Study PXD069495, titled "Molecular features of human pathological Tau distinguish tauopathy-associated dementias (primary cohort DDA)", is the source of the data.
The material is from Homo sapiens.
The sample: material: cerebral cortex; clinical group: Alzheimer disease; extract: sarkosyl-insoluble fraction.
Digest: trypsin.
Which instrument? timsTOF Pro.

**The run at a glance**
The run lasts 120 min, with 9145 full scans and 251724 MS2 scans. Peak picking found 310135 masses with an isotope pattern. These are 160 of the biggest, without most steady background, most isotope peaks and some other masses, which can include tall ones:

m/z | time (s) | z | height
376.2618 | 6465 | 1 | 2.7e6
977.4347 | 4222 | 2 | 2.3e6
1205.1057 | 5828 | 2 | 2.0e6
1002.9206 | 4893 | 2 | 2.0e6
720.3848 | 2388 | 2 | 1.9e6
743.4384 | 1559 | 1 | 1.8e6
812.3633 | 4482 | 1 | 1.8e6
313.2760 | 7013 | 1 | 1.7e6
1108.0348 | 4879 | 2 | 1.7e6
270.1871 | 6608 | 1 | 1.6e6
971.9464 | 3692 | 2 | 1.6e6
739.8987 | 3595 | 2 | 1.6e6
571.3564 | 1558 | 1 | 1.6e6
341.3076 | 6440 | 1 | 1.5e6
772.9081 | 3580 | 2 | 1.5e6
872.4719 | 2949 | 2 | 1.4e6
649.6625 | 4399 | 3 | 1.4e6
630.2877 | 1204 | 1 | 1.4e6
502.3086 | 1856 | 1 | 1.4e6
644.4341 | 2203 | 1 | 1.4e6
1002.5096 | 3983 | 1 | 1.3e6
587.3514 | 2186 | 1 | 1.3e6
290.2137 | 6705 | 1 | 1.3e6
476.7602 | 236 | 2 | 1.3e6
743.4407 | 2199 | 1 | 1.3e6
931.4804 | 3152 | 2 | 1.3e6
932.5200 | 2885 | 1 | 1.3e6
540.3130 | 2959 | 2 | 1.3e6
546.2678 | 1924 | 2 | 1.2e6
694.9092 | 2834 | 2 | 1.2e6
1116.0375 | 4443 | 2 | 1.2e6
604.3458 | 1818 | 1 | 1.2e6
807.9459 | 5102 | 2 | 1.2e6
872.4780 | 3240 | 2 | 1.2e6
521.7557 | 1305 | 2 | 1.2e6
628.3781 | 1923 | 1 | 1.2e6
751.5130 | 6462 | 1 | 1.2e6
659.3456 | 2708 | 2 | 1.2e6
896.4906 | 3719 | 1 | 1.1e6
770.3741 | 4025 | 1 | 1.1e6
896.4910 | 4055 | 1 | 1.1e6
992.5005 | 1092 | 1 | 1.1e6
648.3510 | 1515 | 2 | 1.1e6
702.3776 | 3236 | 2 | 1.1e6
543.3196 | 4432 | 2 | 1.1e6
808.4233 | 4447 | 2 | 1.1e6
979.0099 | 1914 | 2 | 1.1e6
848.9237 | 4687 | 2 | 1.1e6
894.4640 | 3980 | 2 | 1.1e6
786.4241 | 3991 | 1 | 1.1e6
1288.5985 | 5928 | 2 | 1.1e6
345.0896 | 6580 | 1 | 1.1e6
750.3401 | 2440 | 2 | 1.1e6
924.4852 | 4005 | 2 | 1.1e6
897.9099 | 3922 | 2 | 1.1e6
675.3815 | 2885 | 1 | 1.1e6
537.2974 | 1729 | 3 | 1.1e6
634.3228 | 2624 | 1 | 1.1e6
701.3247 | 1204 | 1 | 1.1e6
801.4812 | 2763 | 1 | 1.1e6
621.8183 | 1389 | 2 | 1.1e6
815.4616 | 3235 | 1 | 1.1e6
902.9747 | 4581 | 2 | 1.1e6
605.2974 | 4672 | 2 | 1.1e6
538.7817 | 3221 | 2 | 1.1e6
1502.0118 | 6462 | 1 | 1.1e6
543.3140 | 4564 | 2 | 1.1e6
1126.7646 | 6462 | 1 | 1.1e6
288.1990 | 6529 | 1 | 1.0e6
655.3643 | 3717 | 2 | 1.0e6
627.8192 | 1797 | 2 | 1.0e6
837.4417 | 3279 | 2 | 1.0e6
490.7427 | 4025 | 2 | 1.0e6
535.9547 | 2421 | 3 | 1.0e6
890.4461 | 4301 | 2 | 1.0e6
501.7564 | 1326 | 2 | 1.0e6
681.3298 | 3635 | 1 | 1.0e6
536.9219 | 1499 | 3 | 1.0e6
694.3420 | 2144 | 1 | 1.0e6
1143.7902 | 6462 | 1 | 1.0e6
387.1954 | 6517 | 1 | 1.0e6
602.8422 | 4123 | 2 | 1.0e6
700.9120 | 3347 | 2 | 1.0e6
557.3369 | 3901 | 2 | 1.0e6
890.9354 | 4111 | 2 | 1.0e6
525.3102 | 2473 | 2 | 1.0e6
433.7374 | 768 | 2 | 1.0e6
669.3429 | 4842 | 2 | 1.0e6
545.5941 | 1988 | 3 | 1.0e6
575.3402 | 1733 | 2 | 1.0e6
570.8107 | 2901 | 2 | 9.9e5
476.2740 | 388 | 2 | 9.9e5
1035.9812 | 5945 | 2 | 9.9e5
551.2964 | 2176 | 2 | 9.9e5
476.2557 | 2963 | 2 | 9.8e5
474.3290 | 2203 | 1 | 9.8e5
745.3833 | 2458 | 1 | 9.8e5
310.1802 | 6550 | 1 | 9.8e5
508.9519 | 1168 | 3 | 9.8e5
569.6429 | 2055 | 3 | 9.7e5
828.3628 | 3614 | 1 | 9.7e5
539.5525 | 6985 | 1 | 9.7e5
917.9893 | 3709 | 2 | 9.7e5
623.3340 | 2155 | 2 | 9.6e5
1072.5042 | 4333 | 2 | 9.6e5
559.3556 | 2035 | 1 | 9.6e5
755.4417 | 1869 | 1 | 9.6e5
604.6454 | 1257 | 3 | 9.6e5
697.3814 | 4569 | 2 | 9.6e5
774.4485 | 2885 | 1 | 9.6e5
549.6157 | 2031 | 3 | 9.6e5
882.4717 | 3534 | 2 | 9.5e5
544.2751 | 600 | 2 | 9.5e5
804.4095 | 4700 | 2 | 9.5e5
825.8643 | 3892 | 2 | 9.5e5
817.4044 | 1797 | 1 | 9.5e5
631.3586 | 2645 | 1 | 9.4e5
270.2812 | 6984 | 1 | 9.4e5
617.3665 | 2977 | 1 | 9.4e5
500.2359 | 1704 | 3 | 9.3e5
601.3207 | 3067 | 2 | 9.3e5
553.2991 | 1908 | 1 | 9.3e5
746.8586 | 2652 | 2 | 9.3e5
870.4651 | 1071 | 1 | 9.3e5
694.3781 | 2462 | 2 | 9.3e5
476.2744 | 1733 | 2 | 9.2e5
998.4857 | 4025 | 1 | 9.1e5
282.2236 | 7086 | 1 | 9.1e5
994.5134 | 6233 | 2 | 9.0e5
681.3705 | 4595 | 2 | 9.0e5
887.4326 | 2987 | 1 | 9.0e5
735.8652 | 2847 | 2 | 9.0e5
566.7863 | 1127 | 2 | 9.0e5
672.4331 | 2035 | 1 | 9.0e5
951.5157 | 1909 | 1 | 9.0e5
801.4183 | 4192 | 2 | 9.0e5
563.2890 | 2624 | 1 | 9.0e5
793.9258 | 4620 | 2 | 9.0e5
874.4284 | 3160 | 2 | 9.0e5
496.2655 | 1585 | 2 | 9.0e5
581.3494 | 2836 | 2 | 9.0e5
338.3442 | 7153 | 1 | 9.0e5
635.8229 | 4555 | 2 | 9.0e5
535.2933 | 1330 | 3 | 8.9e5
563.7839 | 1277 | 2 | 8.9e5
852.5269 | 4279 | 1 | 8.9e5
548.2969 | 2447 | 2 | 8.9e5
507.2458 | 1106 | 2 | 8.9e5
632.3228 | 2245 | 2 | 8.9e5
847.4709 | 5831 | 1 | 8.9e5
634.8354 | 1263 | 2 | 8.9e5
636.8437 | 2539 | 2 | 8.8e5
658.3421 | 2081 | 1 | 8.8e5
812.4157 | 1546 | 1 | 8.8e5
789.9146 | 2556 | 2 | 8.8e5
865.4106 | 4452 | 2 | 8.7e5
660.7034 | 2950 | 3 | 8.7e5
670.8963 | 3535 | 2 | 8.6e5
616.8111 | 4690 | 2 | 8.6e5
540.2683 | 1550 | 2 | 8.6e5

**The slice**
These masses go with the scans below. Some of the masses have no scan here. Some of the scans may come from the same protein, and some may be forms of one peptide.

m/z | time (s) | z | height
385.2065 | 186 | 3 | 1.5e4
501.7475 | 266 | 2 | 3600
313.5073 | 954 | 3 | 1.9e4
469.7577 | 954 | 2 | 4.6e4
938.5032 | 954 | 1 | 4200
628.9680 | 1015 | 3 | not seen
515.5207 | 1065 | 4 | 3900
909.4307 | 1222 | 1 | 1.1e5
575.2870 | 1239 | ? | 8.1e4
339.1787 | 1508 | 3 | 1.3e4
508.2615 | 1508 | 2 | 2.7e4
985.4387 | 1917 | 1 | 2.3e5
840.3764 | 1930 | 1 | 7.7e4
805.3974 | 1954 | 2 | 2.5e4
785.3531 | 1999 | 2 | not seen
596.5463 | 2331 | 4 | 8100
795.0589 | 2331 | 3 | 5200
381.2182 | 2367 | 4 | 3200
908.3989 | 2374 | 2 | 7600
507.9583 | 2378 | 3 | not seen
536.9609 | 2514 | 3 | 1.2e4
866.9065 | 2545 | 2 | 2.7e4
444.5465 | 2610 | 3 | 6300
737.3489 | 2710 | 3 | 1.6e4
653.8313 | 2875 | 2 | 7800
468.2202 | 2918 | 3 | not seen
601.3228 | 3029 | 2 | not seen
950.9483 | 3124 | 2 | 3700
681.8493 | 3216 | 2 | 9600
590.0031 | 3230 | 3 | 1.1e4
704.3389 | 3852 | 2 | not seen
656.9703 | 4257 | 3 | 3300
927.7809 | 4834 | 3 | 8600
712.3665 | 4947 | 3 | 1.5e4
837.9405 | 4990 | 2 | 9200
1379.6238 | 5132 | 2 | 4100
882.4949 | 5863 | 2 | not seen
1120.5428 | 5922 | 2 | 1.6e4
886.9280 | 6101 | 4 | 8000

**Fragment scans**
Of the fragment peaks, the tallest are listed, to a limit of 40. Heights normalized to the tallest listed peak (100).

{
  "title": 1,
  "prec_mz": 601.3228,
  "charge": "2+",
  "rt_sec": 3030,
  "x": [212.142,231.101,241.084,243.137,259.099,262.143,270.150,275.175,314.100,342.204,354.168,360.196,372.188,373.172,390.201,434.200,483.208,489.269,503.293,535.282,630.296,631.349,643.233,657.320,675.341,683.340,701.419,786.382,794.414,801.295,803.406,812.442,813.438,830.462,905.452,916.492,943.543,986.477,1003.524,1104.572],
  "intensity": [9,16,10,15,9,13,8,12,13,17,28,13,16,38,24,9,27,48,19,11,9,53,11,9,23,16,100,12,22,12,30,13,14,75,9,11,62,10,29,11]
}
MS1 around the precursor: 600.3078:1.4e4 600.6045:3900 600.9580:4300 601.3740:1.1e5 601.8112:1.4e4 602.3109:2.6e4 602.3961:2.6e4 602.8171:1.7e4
What it could be:
1. EELEVLVQDK, 99%
Peak identities: 262.143 y_2 | 390.201 y_3 | 489.269 y_4 | 701.419 y_6 | 830.462 y_7 | 943.543 y_8 | 812.442 b_7 | 372.188 y_3-18 | 373.172 y_3-17 | 342.204 y_6-18^2 | 813.438 y_7-17 | 241.084 b_2-18 | 354.168 b_3-18 | 483.208 b_4-18 | 231.101 a_2

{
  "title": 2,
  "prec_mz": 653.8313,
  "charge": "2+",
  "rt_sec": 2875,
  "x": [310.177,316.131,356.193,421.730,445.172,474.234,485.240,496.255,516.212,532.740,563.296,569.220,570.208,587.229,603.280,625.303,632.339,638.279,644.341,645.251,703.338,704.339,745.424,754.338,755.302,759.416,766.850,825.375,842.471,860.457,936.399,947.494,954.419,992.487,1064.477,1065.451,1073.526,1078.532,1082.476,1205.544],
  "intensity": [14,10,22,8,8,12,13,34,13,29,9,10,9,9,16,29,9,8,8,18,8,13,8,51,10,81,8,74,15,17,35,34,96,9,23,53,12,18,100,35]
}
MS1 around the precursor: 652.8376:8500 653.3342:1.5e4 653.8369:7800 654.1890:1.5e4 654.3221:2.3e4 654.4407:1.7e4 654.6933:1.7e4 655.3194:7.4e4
What it could be:
1. EVMSTPVTC(pam)LR, 99%
Peak identities: 563.296 y_4 | 759.416 y_6 | 860.457 y_7 | 947.494 y_8 | 1078.532 y_9 | 421.730 y_7-18^2

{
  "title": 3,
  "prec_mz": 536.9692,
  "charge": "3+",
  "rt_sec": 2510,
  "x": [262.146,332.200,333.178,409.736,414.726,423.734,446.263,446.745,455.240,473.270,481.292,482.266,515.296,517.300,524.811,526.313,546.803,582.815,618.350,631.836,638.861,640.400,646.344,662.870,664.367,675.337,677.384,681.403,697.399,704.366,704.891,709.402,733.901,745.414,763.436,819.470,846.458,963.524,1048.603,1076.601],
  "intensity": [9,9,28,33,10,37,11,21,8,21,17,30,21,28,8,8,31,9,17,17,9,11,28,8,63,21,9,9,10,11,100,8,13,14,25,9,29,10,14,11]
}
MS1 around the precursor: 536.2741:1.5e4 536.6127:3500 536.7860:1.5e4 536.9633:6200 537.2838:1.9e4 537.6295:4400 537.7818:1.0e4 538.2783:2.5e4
What it could be:
1. SLGTRPPHVFAIADK, 99%
Peak identities: 333.178 y_3 | 446.263 y_4 | 517.300 y_5 | 664.367 y_6 | 763.436 y_7 | 704.891 y_13^2 | 515.296 b_5 | 709.402 b_7 | 846.458 b_8 | 423.734 b_8^2 | 473.270 b_9^2 | 546.803 b_10^2 | 638.861 b_12^2 | 1076.601 y_10-18 | 414.726 b_8-18^2 | 681.403 a_7 | 332.200 FAI internal | 455.240 HVFA internal

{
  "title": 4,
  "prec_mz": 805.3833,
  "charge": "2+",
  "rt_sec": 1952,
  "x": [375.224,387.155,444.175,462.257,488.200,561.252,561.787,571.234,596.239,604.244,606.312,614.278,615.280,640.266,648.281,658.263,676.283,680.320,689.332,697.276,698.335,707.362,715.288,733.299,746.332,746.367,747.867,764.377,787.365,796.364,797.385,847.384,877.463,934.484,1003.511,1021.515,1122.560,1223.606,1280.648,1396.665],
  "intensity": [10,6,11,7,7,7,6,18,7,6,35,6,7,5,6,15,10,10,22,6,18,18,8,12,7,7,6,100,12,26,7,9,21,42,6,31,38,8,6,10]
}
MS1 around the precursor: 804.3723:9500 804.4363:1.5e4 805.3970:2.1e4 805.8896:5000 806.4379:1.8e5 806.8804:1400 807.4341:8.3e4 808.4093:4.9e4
What it could be:
1. DVN(deam)GTTSGIGTGSSVEK, 98%
Peak identities: 375.224 y_3 | 462.257 y_4 | 606.312 y_6 | 707.362 y_7 | 764.377 y_8 | 877.463 y_9 | 934.484 y_10 | 1021.515 y_11 | 1122.560 y_12 | 561.787 y_12^2 | 1223.606 y_13 | 1280.648 y_14 | 698.335 y_15^2 | 747.867 y_16^2 | 387.155 b_4 | 488.200 b_5 | 676.283 b_7 | 733.299 b_8 | 746.367 y_8-18 | 1003.511 y_11-18 | 689.332 y_15-18^2 | 571.234 b_6-18 | 658.263 b_7-18 | 715.288 b_8-18 | 648.281 a_7 | 796.364 p-18^2

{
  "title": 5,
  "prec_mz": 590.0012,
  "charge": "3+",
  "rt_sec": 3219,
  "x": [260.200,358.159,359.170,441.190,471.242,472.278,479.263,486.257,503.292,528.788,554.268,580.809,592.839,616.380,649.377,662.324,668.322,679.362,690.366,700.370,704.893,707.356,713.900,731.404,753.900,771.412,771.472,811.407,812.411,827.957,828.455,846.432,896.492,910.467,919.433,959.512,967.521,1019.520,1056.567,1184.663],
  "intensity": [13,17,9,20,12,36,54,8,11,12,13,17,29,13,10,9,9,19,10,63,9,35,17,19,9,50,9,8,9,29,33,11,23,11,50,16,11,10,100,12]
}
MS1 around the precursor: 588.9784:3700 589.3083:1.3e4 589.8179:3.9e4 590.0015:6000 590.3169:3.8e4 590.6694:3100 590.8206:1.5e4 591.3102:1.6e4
What it could be:
1. ILDEIKPLDDLNNKK, 99%
Peak identities: 503.292 y_4 | 616.380 y_5 | 731.404 y_6 | 846.432 y_7 | 959.512 y_8 | 1056.567 y_9 | 528.788 y_9^2 | 1184.663 y_10 | 592.839 y_10^2 | 649.377 y_11^2 | 713.900 y_12^2 | 771.412 y_13^2 | 827.957 y_14^2 | 471.242 b_4 | 690.366 b_12^2 | 704.893 y_12-18^2 | 358.159 LDE internal | 486.257 DEIK internal | 668.322 PLDDLN internal | 828.455 y_14^2 13C

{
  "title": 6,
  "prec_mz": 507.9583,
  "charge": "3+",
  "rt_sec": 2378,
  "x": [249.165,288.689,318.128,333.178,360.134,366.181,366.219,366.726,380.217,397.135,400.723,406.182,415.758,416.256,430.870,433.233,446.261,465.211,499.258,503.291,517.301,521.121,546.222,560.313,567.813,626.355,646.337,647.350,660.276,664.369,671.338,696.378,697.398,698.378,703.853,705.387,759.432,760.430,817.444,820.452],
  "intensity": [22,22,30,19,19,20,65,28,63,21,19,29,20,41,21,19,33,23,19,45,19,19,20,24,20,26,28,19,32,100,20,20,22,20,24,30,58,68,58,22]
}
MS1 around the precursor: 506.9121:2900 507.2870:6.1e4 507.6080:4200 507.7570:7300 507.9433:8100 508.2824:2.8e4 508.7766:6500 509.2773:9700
Against scan 3, this peptide measures about 87.03 Da lighter. Shared peaks include that scan's y_3, y_4, y_5 and y_6. Shifted by that mass, divided by the ion's charge: that scan's b_8 to 759.432 (b_7 here), b_8^2 to 380.217 (b_7^2 here), b_10^2 to 503.291 (b_9^2 here).
What it could be:
1. LGTRPPHVFAIADK, 90%
Peak identities: 333.178 y_3 | 446.261 y_4 | 517.301 y_5 | 664.369 y_6 | 759.432 b_7 | 380.217 b_7^2 | 503.291 b_9^2 | 647.350 y_6-17 | 696.378 y_13-17^2

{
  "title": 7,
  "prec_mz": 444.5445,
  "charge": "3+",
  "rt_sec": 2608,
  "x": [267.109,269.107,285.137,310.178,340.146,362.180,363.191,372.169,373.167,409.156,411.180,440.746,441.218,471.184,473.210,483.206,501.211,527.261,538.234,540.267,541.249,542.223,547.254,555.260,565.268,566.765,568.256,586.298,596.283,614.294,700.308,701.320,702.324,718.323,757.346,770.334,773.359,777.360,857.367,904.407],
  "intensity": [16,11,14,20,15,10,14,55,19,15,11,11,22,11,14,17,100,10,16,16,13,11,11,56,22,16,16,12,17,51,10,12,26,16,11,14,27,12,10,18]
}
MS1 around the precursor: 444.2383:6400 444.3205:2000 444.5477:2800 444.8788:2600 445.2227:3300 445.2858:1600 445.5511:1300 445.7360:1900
What it could be:
1. SFHELYNMYK, 99%
Peak identities: 310.178 y_2 | 441.218 y_3 | 555.260 y_4 | 718.323 y_5 | 372.169 b_3 | 501.211 b_4 | 614.294 b_5 | 777.360 b_6 | 538.234 y_4-17 | 483.206 b_4-18 | 596.283 b_5-18 | 586.298 a_5 | 267.109 HE internal | 285.137 FH internal | 409.156 YNM internal | 527.261 FHEL internal

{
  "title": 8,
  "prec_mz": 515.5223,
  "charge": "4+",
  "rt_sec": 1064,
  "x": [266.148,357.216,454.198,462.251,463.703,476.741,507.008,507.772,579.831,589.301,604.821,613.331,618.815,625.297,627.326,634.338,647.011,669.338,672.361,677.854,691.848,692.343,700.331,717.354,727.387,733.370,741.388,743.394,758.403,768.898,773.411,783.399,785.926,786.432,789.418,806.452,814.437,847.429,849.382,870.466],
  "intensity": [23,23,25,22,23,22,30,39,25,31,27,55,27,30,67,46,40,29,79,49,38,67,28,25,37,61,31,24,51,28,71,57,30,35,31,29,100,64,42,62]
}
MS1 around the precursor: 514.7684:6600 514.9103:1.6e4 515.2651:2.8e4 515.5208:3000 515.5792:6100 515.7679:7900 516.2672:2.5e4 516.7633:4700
What it could be: unidentified

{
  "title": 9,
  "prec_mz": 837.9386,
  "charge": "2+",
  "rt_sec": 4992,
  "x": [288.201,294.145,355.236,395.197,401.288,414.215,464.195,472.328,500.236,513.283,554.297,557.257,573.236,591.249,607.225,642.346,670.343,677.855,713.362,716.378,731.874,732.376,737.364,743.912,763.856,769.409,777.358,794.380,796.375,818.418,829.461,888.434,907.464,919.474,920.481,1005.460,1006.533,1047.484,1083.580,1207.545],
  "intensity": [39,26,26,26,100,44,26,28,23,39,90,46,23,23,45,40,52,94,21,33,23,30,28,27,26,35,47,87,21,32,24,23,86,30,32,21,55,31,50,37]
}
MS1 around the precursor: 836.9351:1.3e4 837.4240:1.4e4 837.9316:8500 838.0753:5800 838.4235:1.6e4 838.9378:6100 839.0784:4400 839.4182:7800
What it could be:
1. LQLIAMDLPM(ox)VSGDR, 90%
Peak identities: 777.358 y_7 | 1005.460 y_9 | 1207.545 y_11 | 355.236 b_3 | 713.362 y_7-64

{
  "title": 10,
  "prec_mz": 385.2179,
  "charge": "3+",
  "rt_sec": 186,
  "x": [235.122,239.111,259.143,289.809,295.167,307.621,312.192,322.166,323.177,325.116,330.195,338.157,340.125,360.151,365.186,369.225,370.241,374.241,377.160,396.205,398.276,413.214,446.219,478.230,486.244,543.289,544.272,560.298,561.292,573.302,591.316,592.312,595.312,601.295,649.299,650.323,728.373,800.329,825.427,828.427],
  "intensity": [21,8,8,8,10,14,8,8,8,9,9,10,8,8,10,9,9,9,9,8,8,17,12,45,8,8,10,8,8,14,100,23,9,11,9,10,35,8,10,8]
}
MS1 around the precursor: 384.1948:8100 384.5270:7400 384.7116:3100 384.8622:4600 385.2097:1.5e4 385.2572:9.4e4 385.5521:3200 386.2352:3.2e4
What it could be:
1. KSIPHITSDR, 90%
Peak identities: 478.230 y_4 | 591.316 y_5 | 728.373 y_6 | 825.427 y_7 | 413.214 y_7^2 | 360.151 y_3-17 | 573.302 y_5-18 | 312.192 b_3-17 | 330.195 b_6-17^2 | 235.122 PH internal

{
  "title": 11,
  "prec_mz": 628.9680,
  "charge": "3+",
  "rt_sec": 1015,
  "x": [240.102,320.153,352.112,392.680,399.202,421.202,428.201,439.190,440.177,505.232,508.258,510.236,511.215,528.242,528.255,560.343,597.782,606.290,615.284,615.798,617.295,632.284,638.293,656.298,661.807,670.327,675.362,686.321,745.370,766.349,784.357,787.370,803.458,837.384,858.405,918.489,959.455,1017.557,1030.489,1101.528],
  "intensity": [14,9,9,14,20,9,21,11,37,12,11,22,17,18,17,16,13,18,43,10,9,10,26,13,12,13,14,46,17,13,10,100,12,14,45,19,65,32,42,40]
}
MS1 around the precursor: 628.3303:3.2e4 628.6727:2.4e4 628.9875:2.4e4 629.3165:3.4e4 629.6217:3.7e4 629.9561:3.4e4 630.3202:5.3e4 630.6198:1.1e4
What it could be:
1. QQEAAQQAATATASEHSR, 99%
Peak identities: 528.255 y_4 | 615.284 y_5 | 686.321 y_6 | 787.370 y_7 | 858.405 y_8 | 959.455 y_9 | 1030.489 y_10 | 1101.528 y_11 | 528.242 b_5 | 656.298 b_6 | 784.357 b_7 | 606.290 y_12-18^2 | 670.327 y_13-18^2 | 439.190 b_4-18 | 440.177 b_4-17 | 511.215 b_5-17 | 638.293 b_6-18 | 766.349 b_7-18 | 837.384 b_8-18

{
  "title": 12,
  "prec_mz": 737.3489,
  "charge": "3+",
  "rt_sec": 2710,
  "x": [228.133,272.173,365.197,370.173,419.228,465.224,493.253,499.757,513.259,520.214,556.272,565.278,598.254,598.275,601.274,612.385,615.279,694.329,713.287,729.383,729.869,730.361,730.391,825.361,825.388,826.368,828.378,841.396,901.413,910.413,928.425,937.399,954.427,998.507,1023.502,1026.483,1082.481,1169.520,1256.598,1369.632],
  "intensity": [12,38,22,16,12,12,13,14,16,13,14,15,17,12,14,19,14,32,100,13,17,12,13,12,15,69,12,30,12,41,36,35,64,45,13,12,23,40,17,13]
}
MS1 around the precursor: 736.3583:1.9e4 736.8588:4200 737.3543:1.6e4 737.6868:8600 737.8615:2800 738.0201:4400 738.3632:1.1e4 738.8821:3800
What it could be:
1. NLHQSNFSLSGAQIDDN(-nh3)NPR, 35%
2. NLHQSNFSLSGAQIDDNN(-nh3)PR, 35%
3. another sequence or form, 30%
The site of the modification is ambiguous.
Peak identities (first sequence): 272.173 y_2 | 598.254 y_5 | 713.287 y_6 | 826.368 y_7 | 954.427 y_8 | 1082.481 y_10 | 1169.520 y_11 | 1369.632 y_13 | 228.133 b_2 | 365.197 b_3 | 493.253 b_4 | 694.329 b_6 | 841.396 b_7 | 928.425 b_8 | 1256.598 b_12 | 465.224 y_4-18 | 937.399 y_8-17 | 910.413 b_8-18 | 1023.502 b_9-18 | 556.272 b_10-17^2

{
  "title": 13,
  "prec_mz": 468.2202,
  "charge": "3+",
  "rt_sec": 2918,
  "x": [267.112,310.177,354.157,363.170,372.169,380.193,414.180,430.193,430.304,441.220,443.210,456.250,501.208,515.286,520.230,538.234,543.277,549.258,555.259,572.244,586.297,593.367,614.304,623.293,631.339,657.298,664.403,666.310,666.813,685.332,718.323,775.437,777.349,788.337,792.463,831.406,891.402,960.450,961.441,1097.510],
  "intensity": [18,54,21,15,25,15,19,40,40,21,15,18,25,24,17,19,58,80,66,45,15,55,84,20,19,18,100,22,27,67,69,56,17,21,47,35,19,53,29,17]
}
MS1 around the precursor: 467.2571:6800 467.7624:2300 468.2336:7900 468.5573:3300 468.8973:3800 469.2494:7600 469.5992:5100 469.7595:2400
Against scan 7, the neutral mass is about 71.03 Da heavier. The peaks in common include scan 7's y_2, y_3, y_4 and y_5. Shifted by that mass: that scan's b_4 to 572.244 (b_5 here), b_5 to 685.332 (b_6 here).
What it could be:
1. ASFHELYNMYK, 99%
Peak identities: 310.177 y_2 | 441.220 y_3 | 555.259 y_4 | 718.323 y_5 | 831.406 y_6 | 960.450 y_7 | 1097.510 y_8 | 549.258 y_8^2 | 666.310 y_10^2 | 443.210 b_4 | 572.244 b_5 | 685.332 b_6 | 538.234 y_4-17 | 657.298 y_10-18^2 | 354.157 SFH-18 internal | 372.169 SFH internal | 380.193 HEL internal | 414.180 FHE internal | 501.208 SFHE internal | 666.813 y_10^2 13C

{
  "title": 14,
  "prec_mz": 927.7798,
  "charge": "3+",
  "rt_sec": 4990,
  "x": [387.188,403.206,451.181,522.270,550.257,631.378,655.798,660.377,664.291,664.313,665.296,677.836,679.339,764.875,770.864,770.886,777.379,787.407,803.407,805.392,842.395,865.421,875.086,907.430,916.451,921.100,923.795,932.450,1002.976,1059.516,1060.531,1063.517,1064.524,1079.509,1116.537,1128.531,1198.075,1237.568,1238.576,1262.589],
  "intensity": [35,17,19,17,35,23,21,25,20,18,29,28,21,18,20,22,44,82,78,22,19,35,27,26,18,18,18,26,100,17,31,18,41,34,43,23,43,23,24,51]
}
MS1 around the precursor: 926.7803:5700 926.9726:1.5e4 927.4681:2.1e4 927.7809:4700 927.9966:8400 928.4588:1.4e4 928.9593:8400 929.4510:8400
What it could be:
1. SAVEYNIFEGM(ox)EC(pam)HGSPLVVISQGK, 90%
Peak identities: 631.378 y_6 | 1002.976 y_18^2 | 1059.516 y_19^2 | 1116.537 y_20^2 | 1198.075 y_21^2 | 1262.589 y_22^2 | 875.086 y_23^3 | 387.188 b_4 | 550.257 b_5 | 664.291 b_6 | 777.379 b_7 | 907.430 b_8-17
Probable co-eluting peptide: AYHEQLTVAEITNAC(pam)FEPANQMVK, charge 3, m/z 926.78; its peaks: 787.407 y_7 | 916.451 y_8 | 1063.517 y_9 | 1237.568 y_10

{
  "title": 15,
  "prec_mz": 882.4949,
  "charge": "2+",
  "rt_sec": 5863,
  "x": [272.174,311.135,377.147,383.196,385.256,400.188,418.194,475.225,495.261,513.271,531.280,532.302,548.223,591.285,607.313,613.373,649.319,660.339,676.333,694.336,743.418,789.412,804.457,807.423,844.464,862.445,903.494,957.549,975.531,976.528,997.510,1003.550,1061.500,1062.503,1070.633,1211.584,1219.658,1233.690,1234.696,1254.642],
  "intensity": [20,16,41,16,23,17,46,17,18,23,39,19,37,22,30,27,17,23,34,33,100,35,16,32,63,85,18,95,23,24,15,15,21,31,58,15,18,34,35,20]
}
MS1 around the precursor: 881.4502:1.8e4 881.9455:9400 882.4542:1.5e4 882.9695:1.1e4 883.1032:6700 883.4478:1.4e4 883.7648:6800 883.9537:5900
What it could be:
1. SATSALYILTPFNPLR, 90%
Peak identities: 385.256 y_3 | 743.418 y_6 | 844.464 y_7 | 957.549 y_8 | 1070.633 y_9 | 1233.690 y_10 | 418.194 b_5 | 531.280 b_6 | 694.336 b_7 | 807.423 b_8 | 400.188 b_5-18 | 513.271 b_6-18 | 676.333 b_7-18 | 789.412 b_8-18 | 1003.550 b_10-18 | 1234.696 y_10 13C

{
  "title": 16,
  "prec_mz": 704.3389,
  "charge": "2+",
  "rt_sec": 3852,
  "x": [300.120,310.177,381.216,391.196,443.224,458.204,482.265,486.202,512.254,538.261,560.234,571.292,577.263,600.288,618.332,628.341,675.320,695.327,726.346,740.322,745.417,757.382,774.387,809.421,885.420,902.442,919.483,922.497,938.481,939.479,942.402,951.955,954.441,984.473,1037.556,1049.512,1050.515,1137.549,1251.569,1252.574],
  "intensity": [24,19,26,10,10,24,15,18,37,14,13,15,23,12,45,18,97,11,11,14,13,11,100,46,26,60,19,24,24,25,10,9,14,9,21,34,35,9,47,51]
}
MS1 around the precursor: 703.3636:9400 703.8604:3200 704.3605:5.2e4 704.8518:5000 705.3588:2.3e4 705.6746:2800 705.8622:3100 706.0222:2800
What it could be:
1. GVN(deam)SFQVYMAYK, 95%
Peak identities: 310.177 y_2 | 381.216 y_3 | 512.254 y_4 | 675.320 y_5 | 774.387 y_6 | 902.442 y_7 | 1049.512 y_8 | 1251.569 y_10 | 885.420 y_7-17 | 695.327 p-18^2 | 391.196 QVY internal | 1050.515 y_8 13C | 1252.574 y_10 13C

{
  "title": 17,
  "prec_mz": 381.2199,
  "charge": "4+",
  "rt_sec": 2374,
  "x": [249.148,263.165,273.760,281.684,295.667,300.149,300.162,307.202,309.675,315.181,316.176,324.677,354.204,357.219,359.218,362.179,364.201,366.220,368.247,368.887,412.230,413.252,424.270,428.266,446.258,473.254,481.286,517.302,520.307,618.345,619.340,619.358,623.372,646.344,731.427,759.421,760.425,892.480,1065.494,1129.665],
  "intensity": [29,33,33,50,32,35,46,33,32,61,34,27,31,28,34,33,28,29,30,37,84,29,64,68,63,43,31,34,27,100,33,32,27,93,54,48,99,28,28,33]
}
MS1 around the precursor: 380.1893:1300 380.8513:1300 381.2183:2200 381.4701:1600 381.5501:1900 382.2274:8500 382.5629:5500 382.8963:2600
Same neutral mass as scan 6, in a different charge state and at about the same time. Shared peaks include scan 6's b_7, y_4 and y_5.
What it could be:
1. LGTRPPHVFAIADK, 55%
2. another sequence or form, 45%
Peak identities: 446.258 y_4 | 517.302 y_5 | 428.266 b_4 | 263.165 b_5^2 | 759.421 b_7 | 646.344 y_6-18

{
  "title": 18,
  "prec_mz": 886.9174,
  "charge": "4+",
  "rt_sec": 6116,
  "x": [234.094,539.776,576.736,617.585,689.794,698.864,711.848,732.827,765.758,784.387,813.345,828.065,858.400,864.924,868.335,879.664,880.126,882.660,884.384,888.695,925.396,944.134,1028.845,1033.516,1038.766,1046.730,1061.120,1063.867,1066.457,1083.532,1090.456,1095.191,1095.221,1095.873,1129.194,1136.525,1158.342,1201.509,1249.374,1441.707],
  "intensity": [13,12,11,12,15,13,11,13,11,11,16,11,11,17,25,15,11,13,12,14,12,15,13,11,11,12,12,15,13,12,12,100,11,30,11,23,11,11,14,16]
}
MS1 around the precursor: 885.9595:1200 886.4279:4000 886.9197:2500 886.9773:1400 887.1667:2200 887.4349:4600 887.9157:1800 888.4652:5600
What it could be: not identified

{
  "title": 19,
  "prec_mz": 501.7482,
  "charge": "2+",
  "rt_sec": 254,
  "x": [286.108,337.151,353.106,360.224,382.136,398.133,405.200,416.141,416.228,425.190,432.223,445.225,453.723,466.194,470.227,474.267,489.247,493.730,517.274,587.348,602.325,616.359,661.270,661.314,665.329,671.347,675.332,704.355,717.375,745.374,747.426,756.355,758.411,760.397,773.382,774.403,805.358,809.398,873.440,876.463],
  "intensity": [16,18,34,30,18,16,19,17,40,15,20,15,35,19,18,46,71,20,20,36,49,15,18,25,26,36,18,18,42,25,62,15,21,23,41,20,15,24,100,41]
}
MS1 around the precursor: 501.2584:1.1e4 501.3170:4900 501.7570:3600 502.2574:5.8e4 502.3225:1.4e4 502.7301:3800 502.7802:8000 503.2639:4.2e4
What it could be:
1. EDGNINVNK, 99%
Peak identities: 360.224 y_3 | 474.267 y_4 | 587.348 y_5 | 758.411 y_7 | 873.440 y_8 | 416.141 b_4 | 398.133 b_4-18

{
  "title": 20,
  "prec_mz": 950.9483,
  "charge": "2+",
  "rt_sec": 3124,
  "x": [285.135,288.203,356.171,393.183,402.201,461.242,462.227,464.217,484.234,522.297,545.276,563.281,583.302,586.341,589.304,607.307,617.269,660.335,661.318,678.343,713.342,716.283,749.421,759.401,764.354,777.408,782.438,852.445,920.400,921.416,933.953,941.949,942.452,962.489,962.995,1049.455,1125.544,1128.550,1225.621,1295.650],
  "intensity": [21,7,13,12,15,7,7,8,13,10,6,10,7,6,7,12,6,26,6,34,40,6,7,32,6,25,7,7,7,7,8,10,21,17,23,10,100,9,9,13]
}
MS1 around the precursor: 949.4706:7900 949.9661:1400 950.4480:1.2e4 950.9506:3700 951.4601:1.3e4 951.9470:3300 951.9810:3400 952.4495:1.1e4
What it could be:
1. HFAGAVC(pam)YETTQFVEK, 90%
Peak identities: 522.297 y_4 | 852.445 y_7 | 285.135 b_2 | 356.171 b_3 | 484.234 b_5 | 583.302 b_6 | 920.400 b_8 | 1049.455 b_9 | 764.354 y_13-18^2 | 617.269 b_11-18^2 | 941.949 p-18^2 | 942.452 p-17^2
Probable co-eluting peptide: TITYQAVPSEVPNEEPK, charge 2, m/z 951.48; its peaks: 607.307 b_5 | 678.343 b_6 | 1125.544 y_10 | 1295.650 y_12

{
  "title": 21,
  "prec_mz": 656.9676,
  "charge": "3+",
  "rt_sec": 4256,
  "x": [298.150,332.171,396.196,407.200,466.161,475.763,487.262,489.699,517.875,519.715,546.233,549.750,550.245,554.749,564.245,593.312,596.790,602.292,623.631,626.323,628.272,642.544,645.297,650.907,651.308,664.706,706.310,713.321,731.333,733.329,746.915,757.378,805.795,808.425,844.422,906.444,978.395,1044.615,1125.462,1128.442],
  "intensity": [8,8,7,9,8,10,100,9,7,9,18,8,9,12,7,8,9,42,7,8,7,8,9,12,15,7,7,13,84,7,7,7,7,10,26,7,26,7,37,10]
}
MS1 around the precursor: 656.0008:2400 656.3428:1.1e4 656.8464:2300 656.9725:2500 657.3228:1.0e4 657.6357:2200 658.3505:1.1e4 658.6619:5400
What it could be:
1. SSSFHVSMDFLEDPSQR, 90%
Peak identities: 487.262 y_4 | 602.292 y_5 | 731.333 y_6 | 844.422 y_7 | 546.233 b_5 | 645.297 b_6 | 978.395 b_9 | 489.699 b_9^2 | 1125.462 b_10 | 713.321 y_6-18

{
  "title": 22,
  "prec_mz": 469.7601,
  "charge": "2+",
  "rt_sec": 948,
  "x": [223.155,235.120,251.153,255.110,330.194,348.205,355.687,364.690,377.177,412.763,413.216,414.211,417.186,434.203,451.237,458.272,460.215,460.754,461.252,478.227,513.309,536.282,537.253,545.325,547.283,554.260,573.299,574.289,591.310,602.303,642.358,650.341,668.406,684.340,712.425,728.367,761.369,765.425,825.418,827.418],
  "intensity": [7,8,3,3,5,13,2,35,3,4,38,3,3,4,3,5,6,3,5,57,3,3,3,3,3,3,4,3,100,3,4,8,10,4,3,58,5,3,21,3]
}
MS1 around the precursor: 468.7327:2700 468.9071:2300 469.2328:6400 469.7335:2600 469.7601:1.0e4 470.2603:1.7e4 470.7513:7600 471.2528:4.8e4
Compared with scan 10, this peptide measures about 215.13 Da lighter. Recurring here: that scan's y_4, y_5, y_6, y_7 and y_7^2.
What it could be:
1. IPHITSDR, 99%
Peak identities: 377.177 y_3 | 478.227 y_4 | 591.310 y_5 | 728.367 y_6 | 364.690 y_6^2 | 825.418 y_7 | 413.216 y_7^2 | 348.205 b_3 | 460.215 y_4-18 | 573.299 y_5-18 | 574.289 y_5-17 | 355.687 y_6-18^2 | 330.194 b_3-18 | 460.754 p-18^2 | 461.252 p-17^2 | 223.155 HI-28 internal | 235.120 PH internal | 251.153 HI internal | 536.282 PHITS internal

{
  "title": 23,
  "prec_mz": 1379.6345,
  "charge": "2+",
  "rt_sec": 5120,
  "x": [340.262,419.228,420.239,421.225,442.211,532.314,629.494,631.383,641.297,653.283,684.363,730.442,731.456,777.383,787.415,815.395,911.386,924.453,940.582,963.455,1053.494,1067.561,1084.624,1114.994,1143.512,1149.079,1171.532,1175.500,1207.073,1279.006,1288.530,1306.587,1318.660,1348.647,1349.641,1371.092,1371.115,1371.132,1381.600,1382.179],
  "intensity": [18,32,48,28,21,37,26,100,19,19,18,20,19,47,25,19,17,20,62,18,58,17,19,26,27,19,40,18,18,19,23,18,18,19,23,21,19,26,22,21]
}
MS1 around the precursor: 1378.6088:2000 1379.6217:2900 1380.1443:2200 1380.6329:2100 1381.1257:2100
What it could be:
1. SAVEYNIFEGM(ox)EC(triox)HGSPLVVISQGK, 35%
2. another sequence or form, 65%
Peak identities: 419.228 y_4 | 532.314 y_5 | 631.383 y_6 | 730.442 y_7 | 940.582 y_9 | 1084.624 y_11 | 777.383 b_7 | 924.453 b_8 | 1053.494 b_9 | 1306.587 b_24^2 | 1371.132 p-17^2

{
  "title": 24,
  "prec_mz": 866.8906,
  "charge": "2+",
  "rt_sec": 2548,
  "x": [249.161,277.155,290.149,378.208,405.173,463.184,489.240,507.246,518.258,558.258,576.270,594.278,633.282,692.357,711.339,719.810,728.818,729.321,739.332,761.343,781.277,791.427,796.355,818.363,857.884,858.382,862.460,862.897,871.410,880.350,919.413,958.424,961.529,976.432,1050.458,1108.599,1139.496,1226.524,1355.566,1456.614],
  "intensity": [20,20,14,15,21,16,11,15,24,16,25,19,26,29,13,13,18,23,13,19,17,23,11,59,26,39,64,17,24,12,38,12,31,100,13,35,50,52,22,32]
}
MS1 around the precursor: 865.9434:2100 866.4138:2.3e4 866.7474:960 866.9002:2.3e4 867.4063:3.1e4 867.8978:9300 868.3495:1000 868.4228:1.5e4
What it could be:
1. YLTESYGTGQDIDDR, 99%
Peak identities: 290.149 y_2 | 405.173 y_3 | 518.258 y_4 | 633.282 y_5 | 761.343 y_6 | 818.363 y_7 | 919.413 y_8 | 976.432 y_9 | 1139.496 y_10 | 1226.524 y_11 | 1355.566 y_12 | 1456.614 y_13 | 728.818 y_13^2 | 277.155 b_2 | 378.208 b_3 | 507.246 b_4 | 594.278 b_5 | 958.424 y_9-18 | 719.810 y_13-18^2 | 489.240 b_4-18 | 576.270 b_5-18 | 739.332 b_6-18 | 796.355 b_7-18 | 249.161 a_2 | 857.884 p-18^2 | 858.382 p-17^2 | 729.321 y_13^2 13C

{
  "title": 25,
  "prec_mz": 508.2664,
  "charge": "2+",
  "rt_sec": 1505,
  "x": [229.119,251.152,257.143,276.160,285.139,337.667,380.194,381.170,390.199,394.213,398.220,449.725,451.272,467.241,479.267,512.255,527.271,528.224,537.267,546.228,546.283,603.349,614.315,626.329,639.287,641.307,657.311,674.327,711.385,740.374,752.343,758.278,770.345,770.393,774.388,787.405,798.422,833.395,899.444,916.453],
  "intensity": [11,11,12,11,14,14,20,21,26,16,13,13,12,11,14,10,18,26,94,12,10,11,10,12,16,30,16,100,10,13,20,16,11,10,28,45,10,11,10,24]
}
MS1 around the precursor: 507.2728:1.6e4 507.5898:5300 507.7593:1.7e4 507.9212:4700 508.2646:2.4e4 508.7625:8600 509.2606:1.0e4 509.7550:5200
What it could be:
1. VEIHFNEK, 99%
Peak identities: 276.160 y_2 | 390.199 y_3 | 537.267 y_4 | 674.327 y_5 | 337.667 y_5^2 | 787.405 y_6 | 394.213 y_6^2 | 916.453 y_7 | 229.119 b_2 | 479.267 b_4 | 626.329 b_5 | 740.374 b_6 | 657.311 y_5-17 | 770.393 y_6-17 | 449.725 y_7-18^2 | 251.152 IH internal | 380.194 EIH internal | 398.220 IHF internal | 528.224 HFNE internal

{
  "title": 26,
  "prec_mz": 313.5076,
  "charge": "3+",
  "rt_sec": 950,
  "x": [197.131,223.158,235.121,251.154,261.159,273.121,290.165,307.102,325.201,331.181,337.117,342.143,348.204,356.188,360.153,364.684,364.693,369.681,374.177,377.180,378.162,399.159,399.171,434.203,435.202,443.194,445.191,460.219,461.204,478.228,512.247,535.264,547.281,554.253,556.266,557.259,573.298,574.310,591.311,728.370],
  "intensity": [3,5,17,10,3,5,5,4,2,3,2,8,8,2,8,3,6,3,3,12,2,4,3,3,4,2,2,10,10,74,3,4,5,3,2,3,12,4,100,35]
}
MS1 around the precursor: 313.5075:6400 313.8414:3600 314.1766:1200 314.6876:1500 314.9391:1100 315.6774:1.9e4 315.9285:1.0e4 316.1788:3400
The same neutral mass as scan 22, at another charge and at about the same time. The peaks in common include scan 22's b_3, y_3, y_4, y_5, y_6 and y_6^2.
What it could be:
1. IPHITSDR, 99%
Peak identities: 377.180 y_3 | 478.228 y_4 | 591.311 y_5 | 728.370 y_6 | 364.684 y_6^2 | 348.204 b_3 | 273.121 y_2-17 | 360.153 y_3-17 | 460.219 y_4-18 | 461.204 y_4-17 | 573.298 y_5-18 | 235.121 PH internal

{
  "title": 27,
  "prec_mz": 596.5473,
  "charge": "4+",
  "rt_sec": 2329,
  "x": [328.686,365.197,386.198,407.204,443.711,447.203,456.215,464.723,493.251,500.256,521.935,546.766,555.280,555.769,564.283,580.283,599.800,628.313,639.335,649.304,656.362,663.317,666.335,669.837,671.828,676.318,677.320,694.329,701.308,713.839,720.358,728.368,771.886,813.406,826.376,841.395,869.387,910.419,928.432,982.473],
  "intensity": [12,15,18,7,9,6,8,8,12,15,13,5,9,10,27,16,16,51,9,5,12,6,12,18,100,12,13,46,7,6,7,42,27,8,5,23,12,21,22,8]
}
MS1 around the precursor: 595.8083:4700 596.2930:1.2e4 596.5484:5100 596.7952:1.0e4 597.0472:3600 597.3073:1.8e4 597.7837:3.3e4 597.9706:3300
What it could be:
1. NLHQSNFSLSGAQIDDNNPRR, 99%
Peak identities: 656.362 y_5 | 328.686 y_5^2 | 386.198 y_6^2 | 443.711 y_7^2 | 500.256 y_8^2 | 564.283 y_9^2 | 599.800 y_10^2 | 628.313 y_11^2 | 671.828 y_12^2 | 728.368 y_13^2 | 771.886 y_14^2 | 365.197 b_3 | 493.251 b_4 | 580.283 b_5 | 694.329 b_6 | 841.395 b_7 | 928.432 b_8 | 464.723 b_8^2 | 639.335 y_5-17 | 869.387 y_7-17 | 982.473 y_8-17 | 555.280 y_9-18^2 | 663.317 y_12-17^2 | 676.318 b_6-18 | 910.419 b_8-18 | 555.769 b_10-18^2 | 666.335 a_6 | 813.406 a_7

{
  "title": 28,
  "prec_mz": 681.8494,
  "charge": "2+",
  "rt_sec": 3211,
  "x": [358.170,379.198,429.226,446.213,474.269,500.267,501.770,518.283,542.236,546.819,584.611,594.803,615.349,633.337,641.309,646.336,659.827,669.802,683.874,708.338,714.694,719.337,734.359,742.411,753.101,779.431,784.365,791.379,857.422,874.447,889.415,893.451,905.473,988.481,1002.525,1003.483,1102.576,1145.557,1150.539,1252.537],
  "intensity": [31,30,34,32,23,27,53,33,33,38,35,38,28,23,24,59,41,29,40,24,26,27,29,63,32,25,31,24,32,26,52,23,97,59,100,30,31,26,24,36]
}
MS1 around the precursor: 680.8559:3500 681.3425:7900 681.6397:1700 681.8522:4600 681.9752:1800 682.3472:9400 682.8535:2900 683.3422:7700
What it could be: no reliable match

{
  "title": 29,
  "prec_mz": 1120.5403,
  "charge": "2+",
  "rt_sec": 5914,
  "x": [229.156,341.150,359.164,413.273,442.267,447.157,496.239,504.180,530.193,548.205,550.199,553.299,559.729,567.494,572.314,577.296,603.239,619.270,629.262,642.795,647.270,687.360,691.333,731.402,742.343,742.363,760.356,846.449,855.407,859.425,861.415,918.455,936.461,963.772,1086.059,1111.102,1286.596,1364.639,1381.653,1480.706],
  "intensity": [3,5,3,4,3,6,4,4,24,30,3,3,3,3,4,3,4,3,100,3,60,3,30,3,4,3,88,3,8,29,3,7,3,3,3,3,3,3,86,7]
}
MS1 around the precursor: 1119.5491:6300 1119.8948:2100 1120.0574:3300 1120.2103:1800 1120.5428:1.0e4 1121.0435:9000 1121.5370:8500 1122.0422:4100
What it could be:
1. (ac)-M(ox)EQTVLVPPGPDSFNFFTR, 90%
Peak identities: 918.455 y_7 | 642.795 y_11^2 | 1381.653 y_12 | 691.333 y_12^2 | 1480.706 y_13 | 447.157 b_3 | 548.205 b_4 | 647.270 b_5 | 760.356 b_6 | 859.425 b_7 | 1364.639 y_12-17 | 530.193 b_4-18 | 629.262 b_5-18 | 742.343 b_6-18 | 442.267 QTVL internal

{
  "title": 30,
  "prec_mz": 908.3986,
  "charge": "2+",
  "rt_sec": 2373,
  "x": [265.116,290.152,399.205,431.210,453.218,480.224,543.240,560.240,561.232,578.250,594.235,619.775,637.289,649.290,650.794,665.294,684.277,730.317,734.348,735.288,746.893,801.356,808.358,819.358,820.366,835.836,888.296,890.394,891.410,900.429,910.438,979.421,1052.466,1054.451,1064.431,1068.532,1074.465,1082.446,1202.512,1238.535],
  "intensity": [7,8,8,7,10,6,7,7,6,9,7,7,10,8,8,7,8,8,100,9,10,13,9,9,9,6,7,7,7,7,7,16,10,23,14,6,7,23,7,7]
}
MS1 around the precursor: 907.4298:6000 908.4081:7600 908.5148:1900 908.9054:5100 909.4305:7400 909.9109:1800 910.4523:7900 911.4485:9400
What it could be:
1. TDLTM(ox)STAAC(pam)PPSYDR, 99%
Peak identities: 290.152 y_2 | 453.218 y_3 | 637.289 y_5 | 734.348 y_6 | 979.421 y_8 | 1238.535 y_11 | 619.775 y_11^2 | 431.210 b_4 | 578.250 b_5 | 665.294 b_6 | 1082.446 b_10 | 684.277 y_12-18^2 | 560.240 b_5-18 | 819.358 b_8-18 | 890.394 b_9-18 | 1064.431 b_10-18 | 1054.451 a_10 | 820.366 b_8-18 13C

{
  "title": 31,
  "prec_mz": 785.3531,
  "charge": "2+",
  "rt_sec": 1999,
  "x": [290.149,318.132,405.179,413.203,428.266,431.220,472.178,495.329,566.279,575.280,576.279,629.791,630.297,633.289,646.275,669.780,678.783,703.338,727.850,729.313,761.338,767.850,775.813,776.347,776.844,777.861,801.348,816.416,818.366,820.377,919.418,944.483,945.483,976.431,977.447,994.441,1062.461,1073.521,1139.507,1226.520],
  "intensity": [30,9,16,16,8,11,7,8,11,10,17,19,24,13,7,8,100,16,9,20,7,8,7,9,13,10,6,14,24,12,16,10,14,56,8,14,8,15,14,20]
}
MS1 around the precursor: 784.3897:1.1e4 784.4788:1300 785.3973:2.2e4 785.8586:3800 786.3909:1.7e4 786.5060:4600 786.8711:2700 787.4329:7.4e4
Relative to scan 24, the neutral mass is about 163.07 Da lighter. The peaks in common include scan 24's y_3, y_5, y_6, y_7, y_8, y_9, y_10 and y_11.
What it could be:
1. LTESYGTGQDIDDR, 99%
Peak identities: 290.149 y_2 | 405.179 y_3 | 633.289 y_5 | 761.338 y_6 | 818.366 y_7 | 919.418 y_8 | 976.431 y_9 | 1139.507 y_10 | 1226.520 y_11 | 431.220 b_4 | 801.348 y_7-17 | 669.780 y_12-17^2 | 413.203 b_4-18 | 576.279 b_5-18 | 776.347 p-18^2 | 776.844 p-17^2 | 318.132 TES internal

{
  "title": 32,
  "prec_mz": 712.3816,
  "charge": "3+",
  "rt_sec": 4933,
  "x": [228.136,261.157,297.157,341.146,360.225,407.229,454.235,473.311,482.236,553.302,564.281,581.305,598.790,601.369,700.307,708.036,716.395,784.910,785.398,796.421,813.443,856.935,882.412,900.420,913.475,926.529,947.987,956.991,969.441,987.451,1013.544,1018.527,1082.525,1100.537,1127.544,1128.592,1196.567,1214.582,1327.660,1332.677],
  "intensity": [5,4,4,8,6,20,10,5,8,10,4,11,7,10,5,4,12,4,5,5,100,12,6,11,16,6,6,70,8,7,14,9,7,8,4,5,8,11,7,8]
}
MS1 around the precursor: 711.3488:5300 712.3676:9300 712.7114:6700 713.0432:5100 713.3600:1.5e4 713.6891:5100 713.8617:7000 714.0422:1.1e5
What it could be:
1. YSSPHQSLLSIRGSLFSPR at M+3, 60%
2. another sequence or form, 40%
Peak identities: 700.307 b_6 | 900.420 b_8 | 1100.537 b_10 | 882.412 b_8-18 | 1082.525 b_10-18 | 598.790 b_11-17^2

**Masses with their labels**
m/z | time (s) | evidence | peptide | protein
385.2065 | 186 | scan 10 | KSIPHITSDR | CRMP1
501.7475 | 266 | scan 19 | EDGNINVNK | CRMP1
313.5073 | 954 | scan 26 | IPHITSDR | CRMP1
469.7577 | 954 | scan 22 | IPHITSDR | CRMP1
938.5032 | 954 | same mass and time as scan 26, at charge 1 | IPHITSDR | CRMP1
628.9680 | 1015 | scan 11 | QQEAAQQAATATASEHSR | SCN1A
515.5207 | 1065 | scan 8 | no label | -
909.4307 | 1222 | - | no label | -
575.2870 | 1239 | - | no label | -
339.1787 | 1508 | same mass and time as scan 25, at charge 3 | VEIHFNEK | MYO6
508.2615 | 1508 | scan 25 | VEIHFNEK | MYO6
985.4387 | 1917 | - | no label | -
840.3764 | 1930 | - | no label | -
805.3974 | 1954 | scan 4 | DVN(deam)GTTSGIGTGSSVEK | SCN1A
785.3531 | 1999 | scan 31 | LTESYGTGQDIDDR | MYO6
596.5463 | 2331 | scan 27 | NLHQSNFSLSGAQIDDNNPRR | CRMP1
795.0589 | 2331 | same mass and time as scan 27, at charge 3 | NLHQSNFSLSGAQIDDNNPRR | CRMP1
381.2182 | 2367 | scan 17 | LGTRPPHVFAIADK (uncertain) | MYO6, if the peptide is right
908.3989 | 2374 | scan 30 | TDLTM(ox)STAAC(pam)PPSYDR | SCN1A
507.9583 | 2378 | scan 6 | LGTRPPHVFAIADK | MYO6
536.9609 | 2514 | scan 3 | SLGTRPPHVFAIADK | MYO6
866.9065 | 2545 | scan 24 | YLTESYGTGQDIDDR | MYO6
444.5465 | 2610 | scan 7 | SFHELYNMYK | MYO6
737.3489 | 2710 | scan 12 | NLHQSNFSLSGAQIDDN(-nh3)NPR (only a guess) | CRMP1, if the peptide is right
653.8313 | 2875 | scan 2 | EVMSTPVTC(pam)LR | CLCN7
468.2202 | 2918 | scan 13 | ASFHELYNMYK | MYO6
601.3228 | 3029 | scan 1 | EELEVLVQDK | CRMP1
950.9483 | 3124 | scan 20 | HFAGAVC(pam)YETTQFVEK | MYO6
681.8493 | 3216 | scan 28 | no label | -
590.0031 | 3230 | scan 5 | ILDEIKPLDDLNNKK | SCN1A
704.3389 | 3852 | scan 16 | GVN(deam)SFQVYMAYK | CRMP1
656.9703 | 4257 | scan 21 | SSSFHVSMDFLEDPSQR | SCN1A
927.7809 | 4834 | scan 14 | SAVEYNIFEGM(ox)EC(pam)HGSPLVVISQGK | CRMP1
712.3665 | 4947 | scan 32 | YSSPHQSLLSIRGSLFSPR at M+3 (uncertain) | SCN1A, if the peptide is right
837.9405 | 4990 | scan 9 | LQLIAMDLPM(ox)VSGDR | SCN1A
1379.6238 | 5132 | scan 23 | SAVEYNIFEGM(ox)EC(triox)HGSPLVVISQGK (only a guess) | CRMP1, if the peptide is right
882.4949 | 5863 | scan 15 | SATSALYILTPFNPLR | SCN1A
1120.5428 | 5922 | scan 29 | (ac)-M(ox)EQTVLVPPGPDSFNFFTR | SCN1A
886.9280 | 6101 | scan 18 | no label | -

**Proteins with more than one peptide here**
- Scans 1, 10, 14, 16, 19, 22, 26 and 27: 7 peptides of Dihydropyrimidinase-related protein 1 (CRMP1, Q14194). These scans cover residues 7-16, 150-171, 427-451, 455-463 and 533-553 of its 572 residues. Scans 12 and 23 may belong here too.
- Scans 3, 6, 7, 13, 20, 24, 25 and 31: 8 peptides of Unconventional myosin-VI (MYO6, Q9UM54). These scans cover residues 119-133, 167-181, 210-217, 581-596 and 709-719 of its 1294 residues. Scan 17 may belong here too.
- Scans 4, 5, 9, 11, 15, 21, 29 and 30: 8 peptides of Sodium channel protein type 1 subunit alpha (SCN1A, P35498). These scans cover residues 1-19, 103-118, 454-471, 694-710, 1044-1058, 1078-1094, 1847-1861 and 1973-1988 of its 2009 residues. Scan 32 may belong here too.